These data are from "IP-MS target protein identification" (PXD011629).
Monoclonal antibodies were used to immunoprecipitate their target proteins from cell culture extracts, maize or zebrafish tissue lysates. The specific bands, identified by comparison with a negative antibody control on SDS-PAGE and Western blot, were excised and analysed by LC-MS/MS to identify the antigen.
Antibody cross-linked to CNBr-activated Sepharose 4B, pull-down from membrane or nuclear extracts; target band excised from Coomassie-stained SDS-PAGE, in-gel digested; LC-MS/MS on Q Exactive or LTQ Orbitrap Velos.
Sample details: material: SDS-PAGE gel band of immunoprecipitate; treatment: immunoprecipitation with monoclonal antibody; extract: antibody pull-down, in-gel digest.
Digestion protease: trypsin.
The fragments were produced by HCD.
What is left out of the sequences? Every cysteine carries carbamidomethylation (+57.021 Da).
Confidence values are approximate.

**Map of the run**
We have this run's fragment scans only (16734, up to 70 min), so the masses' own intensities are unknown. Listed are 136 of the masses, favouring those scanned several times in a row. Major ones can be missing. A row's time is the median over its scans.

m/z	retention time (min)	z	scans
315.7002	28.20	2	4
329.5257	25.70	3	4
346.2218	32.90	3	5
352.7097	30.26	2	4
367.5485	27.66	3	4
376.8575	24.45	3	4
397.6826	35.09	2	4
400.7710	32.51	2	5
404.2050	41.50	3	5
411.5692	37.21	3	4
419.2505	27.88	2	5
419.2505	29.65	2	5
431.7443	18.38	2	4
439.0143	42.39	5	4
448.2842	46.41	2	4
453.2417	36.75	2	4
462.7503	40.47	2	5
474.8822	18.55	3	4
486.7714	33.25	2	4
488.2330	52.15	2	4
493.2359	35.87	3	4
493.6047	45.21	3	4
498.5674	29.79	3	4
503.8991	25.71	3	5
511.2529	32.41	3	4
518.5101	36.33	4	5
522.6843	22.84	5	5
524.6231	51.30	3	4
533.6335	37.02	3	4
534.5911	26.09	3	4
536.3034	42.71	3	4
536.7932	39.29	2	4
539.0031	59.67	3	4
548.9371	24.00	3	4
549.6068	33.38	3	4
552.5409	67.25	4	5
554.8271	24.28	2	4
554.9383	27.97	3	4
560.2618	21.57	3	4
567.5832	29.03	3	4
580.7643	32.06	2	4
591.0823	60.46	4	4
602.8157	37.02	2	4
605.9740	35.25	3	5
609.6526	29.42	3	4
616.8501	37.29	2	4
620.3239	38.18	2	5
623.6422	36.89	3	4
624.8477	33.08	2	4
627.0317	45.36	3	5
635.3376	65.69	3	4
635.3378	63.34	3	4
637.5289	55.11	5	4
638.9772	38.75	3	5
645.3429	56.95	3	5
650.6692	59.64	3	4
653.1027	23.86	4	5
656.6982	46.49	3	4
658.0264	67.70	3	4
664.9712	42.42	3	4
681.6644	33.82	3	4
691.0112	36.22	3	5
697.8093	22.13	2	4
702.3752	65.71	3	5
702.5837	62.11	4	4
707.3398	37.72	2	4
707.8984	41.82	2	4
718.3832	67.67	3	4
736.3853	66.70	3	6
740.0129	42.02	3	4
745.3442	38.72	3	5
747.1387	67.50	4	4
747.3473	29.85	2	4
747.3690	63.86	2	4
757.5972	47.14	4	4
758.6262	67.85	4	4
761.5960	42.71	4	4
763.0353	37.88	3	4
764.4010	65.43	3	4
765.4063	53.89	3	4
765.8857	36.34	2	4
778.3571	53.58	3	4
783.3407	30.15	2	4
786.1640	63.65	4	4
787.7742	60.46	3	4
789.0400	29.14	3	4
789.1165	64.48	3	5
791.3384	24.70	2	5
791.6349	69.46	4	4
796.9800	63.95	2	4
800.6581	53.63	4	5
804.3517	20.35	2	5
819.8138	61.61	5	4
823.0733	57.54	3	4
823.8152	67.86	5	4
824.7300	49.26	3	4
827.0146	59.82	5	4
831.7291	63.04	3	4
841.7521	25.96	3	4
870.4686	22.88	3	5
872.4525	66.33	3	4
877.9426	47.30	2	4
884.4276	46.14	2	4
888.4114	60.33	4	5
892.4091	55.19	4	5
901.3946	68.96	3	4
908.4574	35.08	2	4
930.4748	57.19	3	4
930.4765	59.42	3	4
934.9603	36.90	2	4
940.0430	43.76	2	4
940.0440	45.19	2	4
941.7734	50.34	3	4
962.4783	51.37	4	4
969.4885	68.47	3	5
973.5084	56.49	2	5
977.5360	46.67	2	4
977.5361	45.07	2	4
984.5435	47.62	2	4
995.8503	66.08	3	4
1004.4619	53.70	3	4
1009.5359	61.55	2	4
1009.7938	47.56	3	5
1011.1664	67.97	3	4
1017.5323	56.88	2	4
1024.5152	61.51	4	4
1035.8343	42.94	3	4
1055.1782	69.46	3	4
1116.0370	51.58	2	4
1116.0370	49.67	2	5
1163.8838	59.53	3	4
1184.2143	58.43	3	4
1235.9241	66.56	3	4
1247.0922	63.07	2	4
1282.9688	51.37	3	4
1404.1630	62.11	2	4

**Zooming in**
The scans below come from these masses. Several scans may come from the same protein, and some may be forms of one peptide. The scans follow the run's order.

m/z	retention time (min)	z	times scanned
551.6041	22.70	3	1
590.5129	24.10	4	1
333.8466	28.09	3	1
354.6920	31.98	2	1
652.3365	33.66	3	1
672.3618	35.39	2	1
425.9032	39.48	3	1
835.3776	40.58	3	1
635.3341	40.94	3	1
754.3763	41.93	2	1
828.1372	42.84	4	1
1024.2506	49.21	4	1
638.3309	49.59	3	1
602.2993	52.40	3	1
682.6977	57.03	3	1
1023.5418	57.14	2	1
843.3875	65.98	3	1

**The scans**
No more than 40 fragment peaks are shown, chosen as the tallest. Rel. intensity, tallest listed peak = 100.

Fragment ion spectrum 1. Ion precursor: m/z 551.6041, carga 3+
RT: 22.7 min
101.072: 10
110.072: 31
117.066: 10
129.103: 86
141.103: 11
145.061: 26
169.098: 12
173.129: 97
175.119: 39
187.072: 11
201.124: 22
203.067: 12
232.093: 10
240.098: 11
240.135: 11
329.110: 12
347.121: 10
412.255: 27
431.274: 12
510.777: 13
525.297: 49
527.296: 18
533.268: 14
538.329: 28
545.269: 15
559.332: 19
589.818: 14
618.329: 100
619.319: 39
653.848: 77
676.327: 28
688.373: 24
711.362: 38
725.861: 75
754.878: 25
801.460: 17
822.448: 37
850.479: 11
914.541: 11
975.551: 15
Sequence: SGSDAGEARPPTPASPR - firm
From: Signal-induced proliferation-associated protein 1 (SIPA1, Q96FS4, Homo sapiens)
Peaks accounted for:
101.072: 10 = ?
110.072: 31 = ?
117.066: 10 = a2
129.103: 86 = ?
141.103: 11 = int PA-CO
145.061: 26 = b2
169.098: 12 = int PA
173.129: 97 = ?
175.119: 39 = y1
187.072: 11 = int DA
201.124: 22 = ?
203.067: 12 = int SD
232.093: 10 = b3
240.098: 11 = ?
240.135: 11 = ?
329.110: 12 = b4-H2O
347.121: 10 = b4
412.255: 27 = ?
431.274: 12 = ?
510.777: 13 = ?
525.297: 49 = y10++
527.296: 18 = y5
533.268: 14 = ?
538.329: 28 = ?
545.269: 15 = ?
559.332: 19 = ?
589.818: 14 = y11++
618.329: 100 = y12++
619.319: 39 = ?
653.848: 77 = y13++
676.327: 28 = ?
688.373: 24 = ?
711.362: 38 = y14++
725.861: 75 = ?
754.878: 25 = y15++
801.460: 17 = ?
822.448: 37 = y8
850.479: 11 = ?
914.541: 11 = ?
975.551: 15 = ?

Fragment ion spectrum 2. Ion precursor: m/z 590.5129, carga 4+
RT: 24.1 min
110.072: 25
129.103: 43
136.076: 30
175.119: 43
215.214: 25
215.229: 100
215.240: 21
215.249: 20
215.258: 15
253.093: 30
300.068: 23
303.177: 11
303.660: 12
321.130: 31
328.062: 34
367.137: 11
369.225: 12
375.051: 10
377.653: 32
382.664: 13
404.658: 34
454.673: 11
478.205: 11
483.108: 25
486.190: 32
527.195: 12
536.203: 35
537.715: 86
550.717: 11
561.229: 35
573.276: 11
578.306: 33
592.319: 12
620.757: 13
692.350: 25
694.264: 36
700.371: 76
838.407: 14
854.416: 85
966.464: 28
Sequence: RKEYMDACGEANNQNFQQR - good
From: Zinc finger CCHC domain-containing protein 8 (ZCCHC8, Q6NZY4, Homo sapiens)
Peaks accounted for:
110.072: 25 = ?
129.103: 43 = ?
136.076: 30 = Imm-Y
175.119: 43 = y1
215.214: 25 = ?
215.229: 100 = ?
215.240: 21 = ?
215.249: 20 = ?
215.258: 15 = ?
253.093: 30 = ?
300.068: 23 = ?
303.177: 11 = y2
303.660: 12 = ?
321.130: 31 = ?
328.062: 34 = ?
367.137: 11 = ?
369.225: 12 = ?
375.051: 10 = ?
377.653: 32 = ?
382.664: 13 = ?
404.658: 34 = ?
454.673: 11 = ?
478.205: 11 = ?
483.108: 25 = ?
486.190: 32 = ?
527.195: 12 = ?
536.203: 35 = ?
537.715: 86 = ?
550.717: 11 = ?
561.229: 35 = ?
573.276: 11 = ?
578.306: 33 = y4
592.319: 12 = ?
620.757: 13 = b10++
692.350: 25 = y5
694.264: 36 = ?
700.371: 76 = ?
838.407: 14 = ?
854.416: 85 = ?
966.464: 28 = ?

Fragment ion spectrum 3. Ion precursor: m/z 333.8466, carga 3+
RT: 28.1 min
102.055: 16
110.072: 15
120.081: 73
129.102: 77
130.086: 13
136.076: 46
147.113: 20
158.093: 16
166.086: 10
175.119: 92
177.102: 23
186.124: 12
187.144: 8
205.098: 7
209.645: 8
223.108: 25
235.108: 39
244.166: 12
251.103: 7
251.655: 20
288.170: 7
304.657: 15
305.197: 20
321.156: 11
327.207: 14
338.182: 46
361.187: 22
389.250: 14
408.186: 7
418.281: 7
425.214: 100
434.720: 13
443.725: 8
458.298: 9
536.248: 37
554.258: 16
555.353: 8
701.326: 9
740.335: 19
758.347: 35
Sequence: LKGFESYR - firm
From: Signal-induced proliferation-associated protein 1 (SIPA1, Q96FS4, Homo sapiens)
Peaks accounted for:
102.055: 16 = Imm-E
110.072: 15 = ?
120.081: 73 = Imm-F
129.102: 77 = ?
130.086: 13 = ?
136.076: 46 = Imm-Y
147.113: 20 = ?
158.093: 16 = y1-NH3
166.086: 10 = ?
175.119: 92 = y1
177.102: 23 = int GF-CO
186.124: 12 = int KG
187.144: 8 = ?
205.098: 7 = int GF
209.645: 8 = ?
223.108: 25 = int SY-CO
235.108: 39 = ?
244.166: 12 = ?
251.103: 7 = int SY
251.655: 20 = ?
288.170: 7 = ?
304.657: 15 = ?
305.197: 20 = ?
321.156: 11 = y2-NH3
327.207: 14 = ?
338.182: 46 = y2
361.187: 22 = ?
389.250: 14 = ?
408.186: 7 = y3-NH3
418.281: 7 = ?
425.214: 100 = y3
434.720: 13 = y7-H2O++
443.725: 8 = y7++
458.298: 9 = ?
536.248: 37 = y4-H2O
554.258: 16 = y4
555.353: 8 = ?
701.326: 9 = y5
740.335: 19 = y6-H2O
758.347: 35 = y6

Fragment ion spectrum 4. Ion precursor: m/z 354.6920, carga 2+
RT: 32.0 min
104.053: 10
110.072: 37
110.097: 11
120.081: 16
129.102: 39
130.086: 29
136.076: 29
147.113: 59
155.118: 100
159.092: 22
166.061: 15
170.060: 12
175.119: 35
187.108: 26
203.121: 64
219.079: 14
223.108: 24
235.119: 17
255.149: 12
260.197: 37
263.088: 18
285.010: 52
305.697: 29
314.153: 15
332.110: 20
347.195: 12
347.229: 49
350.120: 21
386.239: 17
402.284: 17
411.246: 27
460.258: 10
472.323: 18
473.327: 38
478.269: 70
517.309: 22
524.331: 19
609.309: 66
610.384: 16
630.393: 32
Sequence: unknown

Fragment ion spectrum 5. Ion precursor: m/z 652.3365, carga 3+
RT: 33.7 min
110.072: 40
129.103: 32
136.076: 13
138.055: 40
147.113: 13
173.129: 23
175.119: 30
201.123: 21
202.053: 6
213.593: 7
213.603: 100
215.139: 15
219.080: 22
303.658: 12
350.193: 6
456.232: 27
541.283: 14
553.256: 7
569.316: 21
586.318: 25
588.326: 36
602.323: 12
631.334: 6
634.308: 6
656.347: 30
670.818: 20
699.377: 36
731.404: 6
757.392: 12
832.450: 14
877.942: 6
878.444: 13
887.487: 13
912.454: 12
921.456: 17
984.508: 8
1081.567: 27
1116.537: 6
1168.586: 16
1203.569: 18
Sequence: ISLTSLHSASSNTSLSGHR - firm
From: SH3KBP1-binding protein 1 (SHKBP1, Q8TBC3, Homo sapiens)
Peaks accounted for:
110.072: 40 = Imm-H
129.103: 32 = ?
136.076: 13 = ?
138.055: 40 = ?
147.113: 13 = ?
173.129: 23 = a2
175.119: 30 = y1
201.123: 21 = b2
202.053: 6 = ?
213.593: 7 = ?
213.603: 100 = ?
215.139: 15 = ?
219.080: 22 = ?
303.658: 12 = ?
350.193: 6 = ?
456.232: 27 = y4
541.283: 14 = ?
553.256: 7 = ?
569.316: 21 = y5
586.318: 25 = ?
588.326: 36 = ?
602.323: 12 = ?
631.334: 6 = ?
634.308: 6 = ?
656.347: 30 = y6
670.818: 20 = y13++
699.377: 36 = ?
731.404: 6 = ?
757.392: 12 = y7
832.450: 14 = ?
877.942: 6 = y17++
878.444: 13 = ?
887.487: 13 = ?
912.454: 12 = y18-H2O++
921.456: 17 = y18++
984.508: 8 = ?
1081.567: 27 = ?
1116.537: 6 = y11
1168.586: 16 = ?
1203.569: 18 = y12

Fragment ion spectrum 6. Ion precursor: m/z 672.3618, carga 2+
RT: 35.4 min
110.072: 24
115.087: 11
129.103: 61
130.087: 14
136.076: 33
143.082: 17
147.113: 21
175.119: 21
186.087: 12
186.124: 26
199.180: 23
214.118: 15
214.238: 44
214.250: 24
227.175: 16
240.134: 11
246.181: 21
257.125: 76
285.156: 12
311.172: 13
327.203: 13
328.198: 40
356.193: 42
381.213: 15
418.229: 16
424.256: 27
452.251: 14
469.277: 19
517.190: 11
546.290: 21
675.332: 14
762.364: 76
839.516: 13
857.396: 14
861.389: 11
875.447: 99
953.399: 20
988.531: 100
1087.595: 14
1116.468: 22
Sequence: AANVLLSEQGDVK - firm
From: Serine/threonine-protein kinase 25 (STK25, O00506, Homo sapiens) (or a close relative)
Peaks accounted for:
110.072: 24 = ?
115.087: 11 = a2
129.103: 61 = y1-H2O
130.087: 14 = y1-NH3
136.076: 33 = ?
143.082: 17 = b2
147.113: 21 = y1
175.119: 21 = ?
186.087: 12 = int AN
186.124: 26 = int NV-CO
199.180: 23 = int LL-CO
214.118: 15 = int NV
214.238: 44 = ?
214.250: 24 = ?
227.175: 16 = int LL
240.134: 11 = ?
246.181: 21 = y2
257.125: 76 = b3
285.156: 12 = int ANV
311.172: 13 = ?
327.203: 13 = int NVL
328.198: 40 = a4
356.193: 42 = b4
381.213: 15 = ?
418.229: 16 = y4
424.256: 27 = ?
452.251: 14 = b5-NH3
469.277: 19 = b5
517.190: 11 = ?
546.290: 21 = y5
675.332: 14 = y6
762.364: 76 = y7
839.516: 13 = ?
857.396: 14 = ?
861.389: 11 = ?
875.447: 99 = y8
953.399: 20 = ?
988.531: 100 = y9
1087.595: 14 = y10
1116.468: 22 = ?

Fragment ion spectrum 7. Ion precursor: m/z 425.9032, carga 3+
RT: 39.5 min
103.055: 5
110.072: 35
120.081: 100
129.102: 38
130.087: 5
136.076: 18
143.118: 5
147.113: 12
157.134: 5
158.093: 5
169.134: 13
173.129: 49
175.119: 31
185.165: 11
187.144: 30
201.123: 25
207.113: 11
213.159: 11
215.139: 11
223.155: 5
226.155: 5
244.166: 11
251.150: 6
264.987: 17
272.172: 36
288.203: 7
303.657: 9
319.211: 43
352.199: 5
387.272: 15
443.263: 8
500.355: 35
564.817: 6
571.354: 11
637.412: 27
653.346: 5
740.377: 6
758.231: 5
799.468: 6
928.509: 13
Sequence: FSIEDLKAQPK - firm
From: Thymocyte nuclear protein 1 (THYN1, Q9P016, Homo sapiens)
Peaks accounted for:
103.055: 5 = ?
110.072: 35 = ?
120.081: 100 = Imm-F
129.102: 38 = y1-H2O
130.087: 5 = y1-NH3
136.076: 18 = ?
143.118: 5 = ?
147.113: 12 = y1
157.134: 5 = ?
158.093: 5 = ?
169.134: 13 = ?
173.129: 49 = ?
175.119: 31 = ?
185.165: 11 = ?
187.144: 30 = ?
201.123: 25 = ?
207.113: 11 = a2
213.159: 11 = ?
215.139: 11 = ?
223.155: 5 = ?
226.155: 5 = y2-H2O
244.166: 11 = y2
251.150: 6 = ?
264.987: 17 = ?
272.172: 36 = ?
288.203: 7 = ?
303.657: 9 = ?
319.211: 43 = ?
352.199: 5 = ?
387.272: 15 = ?
443.263: 8 = y4
500.355: 35 = ?
564.817: 6 = y10++
571.354: 11 = y5
637.412: 27 = ?
653.346: 5 = ?
740.377: 6 = ?
758.231: 5 = ?
799.468: 6 = y7
928.509: 13 = y8

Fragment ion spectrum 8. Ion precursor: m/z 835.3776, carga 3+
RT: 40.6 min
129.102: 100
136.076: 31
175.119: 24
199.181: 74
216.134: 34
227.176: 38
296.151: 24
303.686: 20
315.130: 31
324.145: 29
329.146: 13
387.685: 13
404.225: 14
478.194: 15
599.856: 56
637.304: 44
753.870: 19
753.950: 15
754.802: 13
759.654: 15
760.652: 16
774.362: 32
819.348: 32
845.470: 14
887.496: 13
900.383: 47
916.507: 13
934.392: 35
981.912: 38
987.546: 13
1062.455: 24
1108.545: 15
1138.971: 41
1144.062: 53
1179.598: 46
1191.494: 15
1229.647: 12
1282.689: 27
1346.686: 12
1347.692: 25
Sequence: none found

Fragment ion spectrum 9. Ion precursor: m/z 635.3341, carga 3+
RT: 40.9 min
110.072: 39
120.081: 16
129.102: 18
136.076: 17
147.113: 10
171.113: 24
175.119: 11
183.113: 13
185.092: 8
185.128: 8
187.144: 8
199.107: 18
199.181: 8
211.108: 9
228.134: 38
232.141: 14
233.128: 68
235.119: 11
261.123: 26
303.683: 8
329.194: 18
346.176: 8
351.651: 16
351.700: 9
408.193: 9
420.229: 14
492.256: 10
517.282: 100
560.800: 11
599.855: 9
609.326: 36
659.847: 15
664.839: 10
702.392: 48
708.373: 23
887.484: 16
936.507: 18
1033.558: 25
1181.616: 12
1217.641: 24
Sequence: LNPYPTPSPPHPLYPGR via the M+1 peak - good
From: Tight junction-associated protein 1 (TJAP1, Q5JTD0, Homo sapiens)
Peaks accounted for:
110.072: 39 = Imm-H
120.081: 16 = ?
129.102: 18 = ?
136.076: 17 = Imm-Y
147.113: 10 = ?
171.113: 24 = int PT-CO
175.119: 11 = y1
183.113: 13 = ?
185.092: 8 = int PS
185.128: 8 = ?
187.144: 8 = ?
199.107: 18 = int PT
199.181: 8 = ?
211.108: 9 = b2-NH3
228.134: 38 = b2
232.141: 14 = y2
233.128: 68 = int PY-CO
235.119: 11 = int PH
261.123: 26 = int PY
303.683: 8 = ?
329.194: 18 = y3
346.176: 8 = ?
351.651: 16 = ?
351.700: 9 = y6++
408.193: 9 = ?
420.229: 14 = y7++
492.256: 10 = y4
517.282: 100 = y9++
560.800: 11 = y10++
599.855: 9 = ?
609.326: 36 = y11++
659.847: 15 = y12++
664.839: 10 = ?
702.392: 48 = y6
708.373: 23 = y13++
887.484: 16 = ?
936.507: 18 = y8
1033.558: 25 = y9
1181.616: 12 = ?
1217.641: 24 = y11

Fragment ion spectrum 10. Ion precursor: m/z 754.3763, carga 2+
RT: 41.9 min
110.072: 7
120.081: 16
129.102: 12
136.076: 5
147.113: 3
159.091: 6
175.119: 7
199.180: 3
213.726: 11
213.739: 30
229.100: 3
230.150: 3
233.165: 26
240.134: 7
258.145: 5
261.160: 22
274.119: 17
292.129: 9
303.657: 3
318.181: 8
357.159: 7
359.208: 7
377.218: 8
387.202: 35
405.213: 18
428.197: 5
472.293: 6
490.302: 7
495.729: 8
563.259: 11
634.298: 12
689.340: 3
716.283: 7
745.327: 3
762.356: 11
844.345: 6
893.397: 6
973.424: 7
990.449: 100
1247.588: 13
Sequence: IFGSIPMQACQQK - firm
From: Zinc finger CCHC domain-containing protein 8 (ZCCHC8, Q6NZY4, Homo sapiens)
Peaks accounted for:
110.072: 7 = ?
120.081: 16 = Imm-F
129.102: 12 = y1-H2O
136.076: 5 = ?
147.113: 3 = y1
159.091: 6 = ?
175.119: 7 = ?
199.180: 3 = ?
213.726: 11 = ?
213.739: 30 = ?
229.100: 3 = int PM
230.150: 3 = ?
233.165: 26 = a2
240.134: 7 = ?
258.145: 5 = y2-NH3
261.160: 22 = b2
274.119: 17 = int FGS-H2O
292.129: 9 = int FGS
303.657: 3 = ?
318.181: 8 = b3
357.159: 7 = int PMQ
359.208: 7 = ?
377.218: 8 = a4
387.202: 35 = b4-H2O
405.213: 18 = b4
428.197: 5 = int PMQA
472.293: 6 = ?
490.302: 7 = ?
495.729: 8 = y8++
563.259: 11 = y4
634.298: 12 = y5
689.340: 3 = ?
716.283: 7 = int PMQACQ
745.327: 3 = y6-NH3
762.356: 11 = y6
844.345: 6 = ?
893.397: 6 = y7
973.424: 7 = y8-NH3
990.449: 100 = y8
1247.588: 13 = y11

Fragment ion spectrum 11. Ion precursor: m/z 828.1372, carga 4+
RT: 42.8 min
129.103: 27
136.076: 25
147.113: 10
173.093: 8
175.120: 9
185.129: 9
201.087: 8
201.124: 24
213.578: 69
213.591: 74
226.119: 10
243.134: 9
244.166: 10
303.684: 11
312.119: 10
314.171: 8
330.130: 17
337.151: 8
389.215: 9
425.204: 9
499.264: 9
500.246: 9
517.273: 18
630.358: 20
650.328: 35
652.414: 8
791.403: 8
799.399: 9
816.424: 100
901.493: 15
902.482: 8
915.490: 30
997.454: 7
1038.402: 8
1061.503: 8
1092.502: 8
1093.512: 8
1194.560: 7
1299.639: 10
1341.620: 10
Sequence: EAELENSGLALYDGKDGTDGETEVGEIQQNK - good
From: Zinc finger CCHC domain-containing protein 8 (ZCCHC8, Q6NZY4, Homo sapiens)
Peaks accounted for:
129.103: 27 = y1-H2O
136.076: 25 = Imm-Y
147.113: 10 = y1
173.093: 8 = a2
175.120: 9 = ?
185.129: 9 = int LA
201.087: 8 = b2
201.124: 24 = ?
213.578: 69 = ?
213.591: 74 = ?
226.119: 10 = ?
243.134: 9 = int EL
244.166: 10 = ?
303.684: 11 = ?
312.119: 10 = b3-H2O
314.171: 8 = int AEL
330.130: 17 = b3
337.151: 8 = ?
389.215: 9 = y3
425.204: 9 = b4-H2O
499.264: 9 = y4-H2O
500.246: 9 = y4-NH3
517.273: 18 = y4
630.358: 20 = y5
650.328: 35 = ?
652.414: 8 = ?
791.403: 8 = ?
799.399: 9 = y7-NH3
816.424: 100 = y7
901.493: 15 = ?
902.482: 8 = ?
915.490: 30 = y8
997.454: 7 = b10-NH3
1038.402: 8 = ?
1061.503: 8 = ?
1092.502: 8 = ?
1093.512: 8 = ?
1194.560: 7 = ?
1299.639: 10 = ?
1341.620: 10 = ?

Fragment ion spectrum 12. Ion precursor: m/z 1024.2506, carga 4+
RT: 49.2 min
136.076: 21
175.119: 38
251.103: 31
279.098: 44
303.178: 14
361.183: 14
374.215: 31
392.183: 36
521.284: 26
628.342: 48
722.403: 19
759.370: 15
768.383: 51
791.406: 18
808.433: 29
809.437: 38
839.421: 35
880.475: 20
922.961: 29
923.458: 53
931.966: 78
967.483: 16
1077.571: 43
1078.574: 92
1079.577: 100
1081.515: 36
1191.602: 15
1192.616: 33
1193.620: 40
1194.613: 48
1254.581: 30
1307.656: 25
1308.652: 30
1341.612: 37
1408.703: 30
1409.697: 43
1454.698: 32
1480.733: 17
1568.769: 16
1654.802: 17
Sequence: AFAASLLDYIGSQAQYLHTFM[Oxidation]AITHAAKVESEQHGDR via the M+1 peak - speculative
From: DnaJ homolog subfamily C member 13 (DNAJC13, O75165, Homo sapiens), if the peptide is right
Peaks accounted for:
136.076: 21 = Imm-Y
175.119: 38 = y1
251.103: 31 = ?
279.098: 44 = ?
303.178: 14 = ?
361.183: 14 = b4
374.215: 31 = ?
392.183: 36 = ?
521.284: 26 = ?
628.342: 48 = ?
722.403: 19 = ?
759.370: 15 = ?
768.383: 51 = ?
791.406: 18 = ?
808.433: 29 = ?
809.437: 38 = ?
839.421: 35 = y15++
880.475: 20 = ?
922.961: 29 = ?
923.458: 53 = ?
931.966: 78 = ?
967.483: 16 = ?
1077.571: 43 = ?
1078.574: 92 = ?
1079.577: 100 = ?
1081.515: 36 = ?
1191.602: 15 = b12-H2O
1192.616: 33 = ?
1193.620: 40 = ?
1194.613: 48 = ?
1254.581: 30 = ?
1307.656: 25 = ?
1308.652: 30 = y12-H2O
1341.612: 37 = ?
1408.703: 30 = b14
1409.697: 43 = b14 iso1
1454.698: 32 = ?
1480.733: 17 = ?
1568.769: 16 = b29++
1654.802: 17 = ?

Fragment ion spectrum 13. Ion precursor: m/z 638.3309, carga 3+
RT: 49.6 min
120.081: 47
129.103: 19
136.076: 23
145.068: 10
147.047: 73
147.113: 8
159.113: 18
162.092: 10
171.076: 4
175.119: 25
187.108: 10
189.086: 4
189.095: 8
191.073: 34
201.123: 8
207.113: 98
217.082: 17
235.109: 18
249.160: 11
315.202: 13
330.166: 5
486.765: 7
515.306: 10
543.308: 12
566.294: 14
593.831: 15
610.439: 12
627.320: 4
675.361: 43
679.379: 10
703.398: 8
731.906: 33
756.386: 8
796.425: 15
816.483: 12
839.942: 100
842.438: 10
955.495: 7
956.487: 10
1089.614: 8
Sequence: SFSELYTLSLQEPSRR - firm
From: Signal-induced proliferation-associated protein 1 (SIPA1, Q96FS4, Homo sapiens)
Peaks accounted for:
120.081: 47 = Imm-F
129.103: 19 = ?
136.076: 23 = Imm-Y
145.068: 10 = ?
147.047: 73 = ?
147.113: 8 = ?
159.113: 18 = ?
162.092: 10 = ?
171.076: 4 = ?
175.119: 25 = y1
187.108: 10 = ?
189.086: 4 = int SE-CO
189.095: 8 = ?
191.073: 34 = ?
201.123: 8 = int LS
207.113: 98 = a2
217.082: 17 = int SE
235.109: 18 = b2
249.160: 11 = ?
315.202: 13 = ?
330.166: 5 = int SEL
486.765: 7 = y8++
515.306: 10 = y4
543.308: 12 = y9++
566.294: 14 = ?
593.831: 15 = y10++
610.439: 12 = ?
627.320: 4 = y5-NH3
675.361: 43 = y11++
679.379: 10 = ?
703.398: 8 = ?
731.906: 33 = y12++
756.386: 8 = ?
796.425: 15 = y13++
816.483: 12 = ?
839.942: 100 = y14++
842.438: 10 = ?
955.495: 7 = y8-NH3
956.487: 10 = ?
1089.614: 8 = ?

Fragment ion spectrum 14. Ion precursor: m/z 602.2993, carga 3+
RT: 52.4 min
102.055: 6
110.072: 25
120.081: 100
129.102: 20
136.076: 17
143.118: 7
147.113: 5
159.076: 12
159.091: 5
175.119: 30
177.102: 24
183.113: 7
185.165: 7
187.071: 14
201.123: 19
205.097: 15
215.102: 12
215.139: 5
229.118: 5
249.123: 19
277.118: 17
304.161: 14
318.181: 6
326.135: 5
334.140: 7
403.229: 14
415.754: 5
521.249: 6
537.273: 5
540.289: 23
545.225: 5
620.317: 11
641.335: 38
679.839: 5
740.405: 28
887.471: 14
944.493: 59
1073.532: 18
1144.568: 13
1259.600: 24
Sequence: LGFEVDAEGFVTHVER - firm
From: Signal-induced proliferation-associated protein 1 (SIPA1, Q96FS4, Homo sapiens)
Peaks accounted for:
102.055: 6 = Imm-E
110.072: 25 = Imm-H
120.081: 100 = Imm-F
129.102: 20 = ?
136.076: 17 = ?
143.118: 7 = a2
147.113: 5 = ?
159.076: 12 = int DA-CO
159.091: 5 = ?
175.119: 30 = y1
177.102: 24 = int GF-CO
183.113: 7 = int VT-H2O
185.165: 7 = ?
187.071: 14 = int DA
201.123: 19 = int VT
205.097: 15 = int GF
215.102: 12 = int VD
215.139: 5 = ?
229.118: 5 = int EV
249.123: 19 = int FE-CO
277.118: 17 = int FE
304.161: 14 = y2
318.181: 6 = b3
326.135: 5 = ?
334.140: 7 = int GFE
403.229: 14 = y3
415.754: 5 = ?
521.249: 6 = ?
537.273: 5 = y9++
540.289: 23 = y4
545.225: 5 = ?
620.317: 11 = ?
641.335: 38 = y5
679.839: 5 = y12++
740.405: 28 = y6
887.471: 14 = y7
944.493: 59 = y8
1073.532: 18 = y9
1144.568: 13 = y10
1259.600: 24 = y11

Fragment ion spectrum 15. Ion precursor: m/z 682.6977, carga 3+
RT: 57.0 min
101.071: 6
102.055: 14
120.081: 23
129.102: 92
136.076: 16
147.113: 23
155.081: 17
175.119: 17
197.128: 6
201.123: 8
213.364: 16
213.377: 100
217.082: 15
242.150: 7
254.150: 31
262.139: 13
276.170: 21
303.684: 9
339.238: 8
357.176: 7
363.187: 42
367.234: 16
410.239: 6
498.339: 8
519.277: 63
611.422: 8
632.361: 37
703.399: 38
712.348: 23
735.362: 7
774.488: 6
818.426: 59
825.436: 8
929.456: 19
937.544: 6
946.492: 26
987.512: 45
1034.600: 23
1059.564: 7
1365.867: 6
Sequence: FKPGVISEELQDALGVTDK - firm
From: Zinc finger CCHC domain-containing protein 8 (ZCCHC8, Q6NZY4, Homo sapiens)
Peaks accounted for:
101.071: 6 = Imm-Q
102.055: 14 = Imm-E
120.081: 23 = Imm-F
129.102: 92 = y1-H2O
136.076: 16 = ?
147.113: 23 = y1
155.081: 17 = int PG
175.119: 17 = ?
197.128: 6 = ?
201.123: 8 = int IS
213.364: 16 = ?
213.377: 100 = ?
217.082: 15 = int SE
242.150: 7 = int LQ
254.150: 31 = int PGV
262.139: 13 = y2
276.170: 21 = b2
303.684: 9 = ?
339.238: 8 = ?
357.176: 7 = int LQD
363.187: 42 = y3
367.234: 16 = int PGVI
410.239: 6 = ?
498.339: 8 = ?
519.277: 63 = y5
611.422: 8 = ?
632.361: 37 = y6
703.399: 38 = y7
712.348: 23 = ?
735.362: 7 = ?
774.488: 6 = ?
818.426: 59 = y8
825.436: 8 = ?
929.456: 19 = y9-NH3
937.544: 6 = ?
946.492: 26 = ?
987.512: 45 = b9
1034.600: 23 = ?
1059.564: 7 = y10
1365.867: 6 = ?

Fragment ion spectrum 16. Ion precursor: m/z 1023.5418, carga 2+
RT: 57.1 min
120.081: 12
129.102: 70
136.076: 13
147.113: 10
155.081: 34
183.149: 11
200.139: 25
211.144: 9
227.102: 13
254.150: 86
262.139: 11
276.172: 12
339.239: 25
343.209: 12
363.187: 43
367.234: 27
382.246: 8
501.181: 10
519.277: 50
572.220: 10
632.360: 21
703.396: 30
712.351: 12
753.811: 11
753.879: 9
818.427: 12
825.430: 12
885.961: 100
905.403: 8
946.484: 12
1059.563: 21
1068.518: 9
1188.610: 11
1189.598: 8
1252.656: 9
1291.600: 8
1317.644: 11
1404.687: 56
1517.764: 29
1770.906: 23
The same neutral mass as scan 15, in a different charge state and at about the same time. The peaks in common include that scan's y1, y2, y3, y5, y6, y7, y8 and y10.
Sequence: FKPGVISEELQDALGVTDK - firm
From: Zinc finger CCHC domain-containing protein 8 (ZCCHC8, Q6NZY4, Homo sapiens)
Peaks accounted for:
120.081: 12 = Imm-F
129.102: 70 = y1-H2O
136.076: 13 = ?
147.113: 10 = y1
155.081: 34 = int PG
183.149: 11 = ?
200.139: 25 = ?
211.144: 9 = ?
227.102: 13 = ?
254.150: 86 = int PGV
262.139: 11 = y2
276.172: 12 = b2
339.239: 25 = ?
343.209: 12 = ?
363.187: 43 = y3
367.234: 27 = int PGVI
382.246: 8 = int KPGV
501.181: 10 = ?
519.277: 50 = y5
572.220: 10 = ?
632.360: 21 = y6
703.396: 30 = y7
712.351: 12 = ?
753.811: 11 = ?
753.879: 9 = ?
818.427: 12 = y8
825.430: 12 = ?
885.961: 100 = y17++
905.403: 8 = ?
946.484: 12 = y9
1059.563: 21 = y10
1068.518: 9 = ?
1188.610: 11 = y11
1189.598: 8 = ?
1252.656: 9 = ?
1291.600: 8 = ?
1317.644: 11 = y12
1404.687: 56 = y13
1517.764: 29 = y14
1770.906: 23 = y17

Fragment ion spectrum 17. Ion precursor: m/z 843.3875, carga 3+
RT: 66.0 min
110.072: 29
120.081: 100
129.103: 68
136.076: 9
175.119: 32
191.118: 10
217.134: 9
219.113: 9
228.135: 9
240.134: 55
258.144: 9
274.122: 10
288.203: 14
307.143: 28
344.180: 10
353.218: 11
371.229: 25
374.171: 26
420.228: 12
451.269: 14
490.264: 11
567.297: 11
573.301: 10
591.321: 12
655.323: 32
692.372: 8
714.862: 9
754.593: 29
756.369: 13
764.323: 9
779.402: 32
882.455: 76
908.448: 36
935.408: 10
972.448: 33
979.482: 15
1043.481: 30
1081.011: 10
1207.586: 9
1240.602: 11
Sequence: FATGITPFEFENMAESTGM[Oxidation]YLR - firm
From: Zinc finger CCHC domain-containing protein 8 (ZCCHC8, Q6NZY4, Homo sapiens)
Peaks accounted for:
110.072: 29 = ?
120.081: 100 = Imm-F
129.103: 68 = ?
136.076: 9 = Imm-Y
175.119: 32 = y1
191.118: 10 = a2
217.134: 9 = ?
219.113: 9 = b2
228.135: 9 = ?
240.134: 55 = ?
258.144: 9 = ?
274.122: 10 = ?
288.203: 14 = y2
307.143: 28 = ?
344.180: 10 = ?
353.218: 11 = ?
371.229: 25 = ?
374.171: 26 = int PFE
420.228: 12 = ?
451.269: 14 = y3
490.264: 11 = b5
567.297: 11 = ?
573.301: 10 = b6-H2O
591.321: 12 = b6
655.323: 32 = y5
692.372: 8 = y6-CH4SO
714.862: 9 = ?
754.593: 29 = ?
756.369: 13 = y6
764.323: 9 = int PFEFEN
779.402: 32 = y7-CH4SO
882.455: 76 = ?
908.448: 36 = y8-CH4SO
935.408: 10 = ?
972.448: 33 = y8
979.482: 15 = y9-CH4SO
1043.481: 30 = y9
1081.011: 10 = ?
1207.586: 9 = ?
1240.602: 11 = b11

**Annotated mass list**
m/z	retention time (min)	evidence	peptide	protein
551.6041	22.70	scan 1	SGSDAGEARPPTPASPR	SIPA1
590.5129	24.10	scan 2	RKEYMDACGEANNQNFQQR	ZCCHC8
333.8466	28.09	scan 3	LKGFESYR	SIPA1
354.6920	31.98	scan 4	unknown	-
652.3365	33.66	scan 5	ISLTSLHSASSNTSLSGHR	SHKBP1
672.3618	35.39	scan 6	AANVLLSEQGDVK	STK25 (or a close relative)
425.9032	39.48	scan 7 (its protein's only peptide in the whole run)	FSIEDLKAQPK	THYN1 (rests on one peptide)
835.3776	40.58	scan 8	unknown	-
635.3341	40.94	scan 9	LNPYPTPSPPHPLYPGR via the M+1 peak	TJAP1
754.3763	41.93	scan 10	IFGSIPMQACQQK	ZCCHC8
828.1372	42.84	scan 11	EAELENSGLALYDGKDGTDGETEVGEIQQNK	ZCCHC8
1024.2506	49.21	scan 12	AFAASLLDYIGSQAQYLHTFM[Oxidation]AITHAAKVESEQHGDR via the M+1 peak (only a guess)	DNAJC13, if the peptide is right
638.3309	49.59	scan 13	SFSELYTLSLQEPSRR	SIPA1
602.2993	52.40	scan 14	LGFEVDAEGFVTHVER	SIPA1
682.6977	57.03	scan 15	FKPGVISEELQDALGVTDK	ZCCHC8
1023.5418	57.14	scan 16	FKPGVISEELQDALGVTDK	ZCCHC8
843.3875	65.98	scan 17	FATGITPFEFENMAESTGM[Oxidation]YLR	ZCCHC8

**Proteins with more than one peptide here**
- Scans 1, 3, 13 and 14: 4 peptides of Signal-induced proliferation-associated protein 1 (SIPA1, Q96FS4, Homo sapiens). These scans cover residues 53-69, 373-380, 698-713 and 770-785 of its 1042 residues.
- Scans 2, 10, 11, 15, 16 and 17: 5 peptides of Zinc finger CCHC domain-containing protein 8 (ZCCHC8, Q6NZY4, Homo sapiens). These scans cover residues 255-273, 286-304, 325-355, 384-396 and 666-687 of its 707 residues.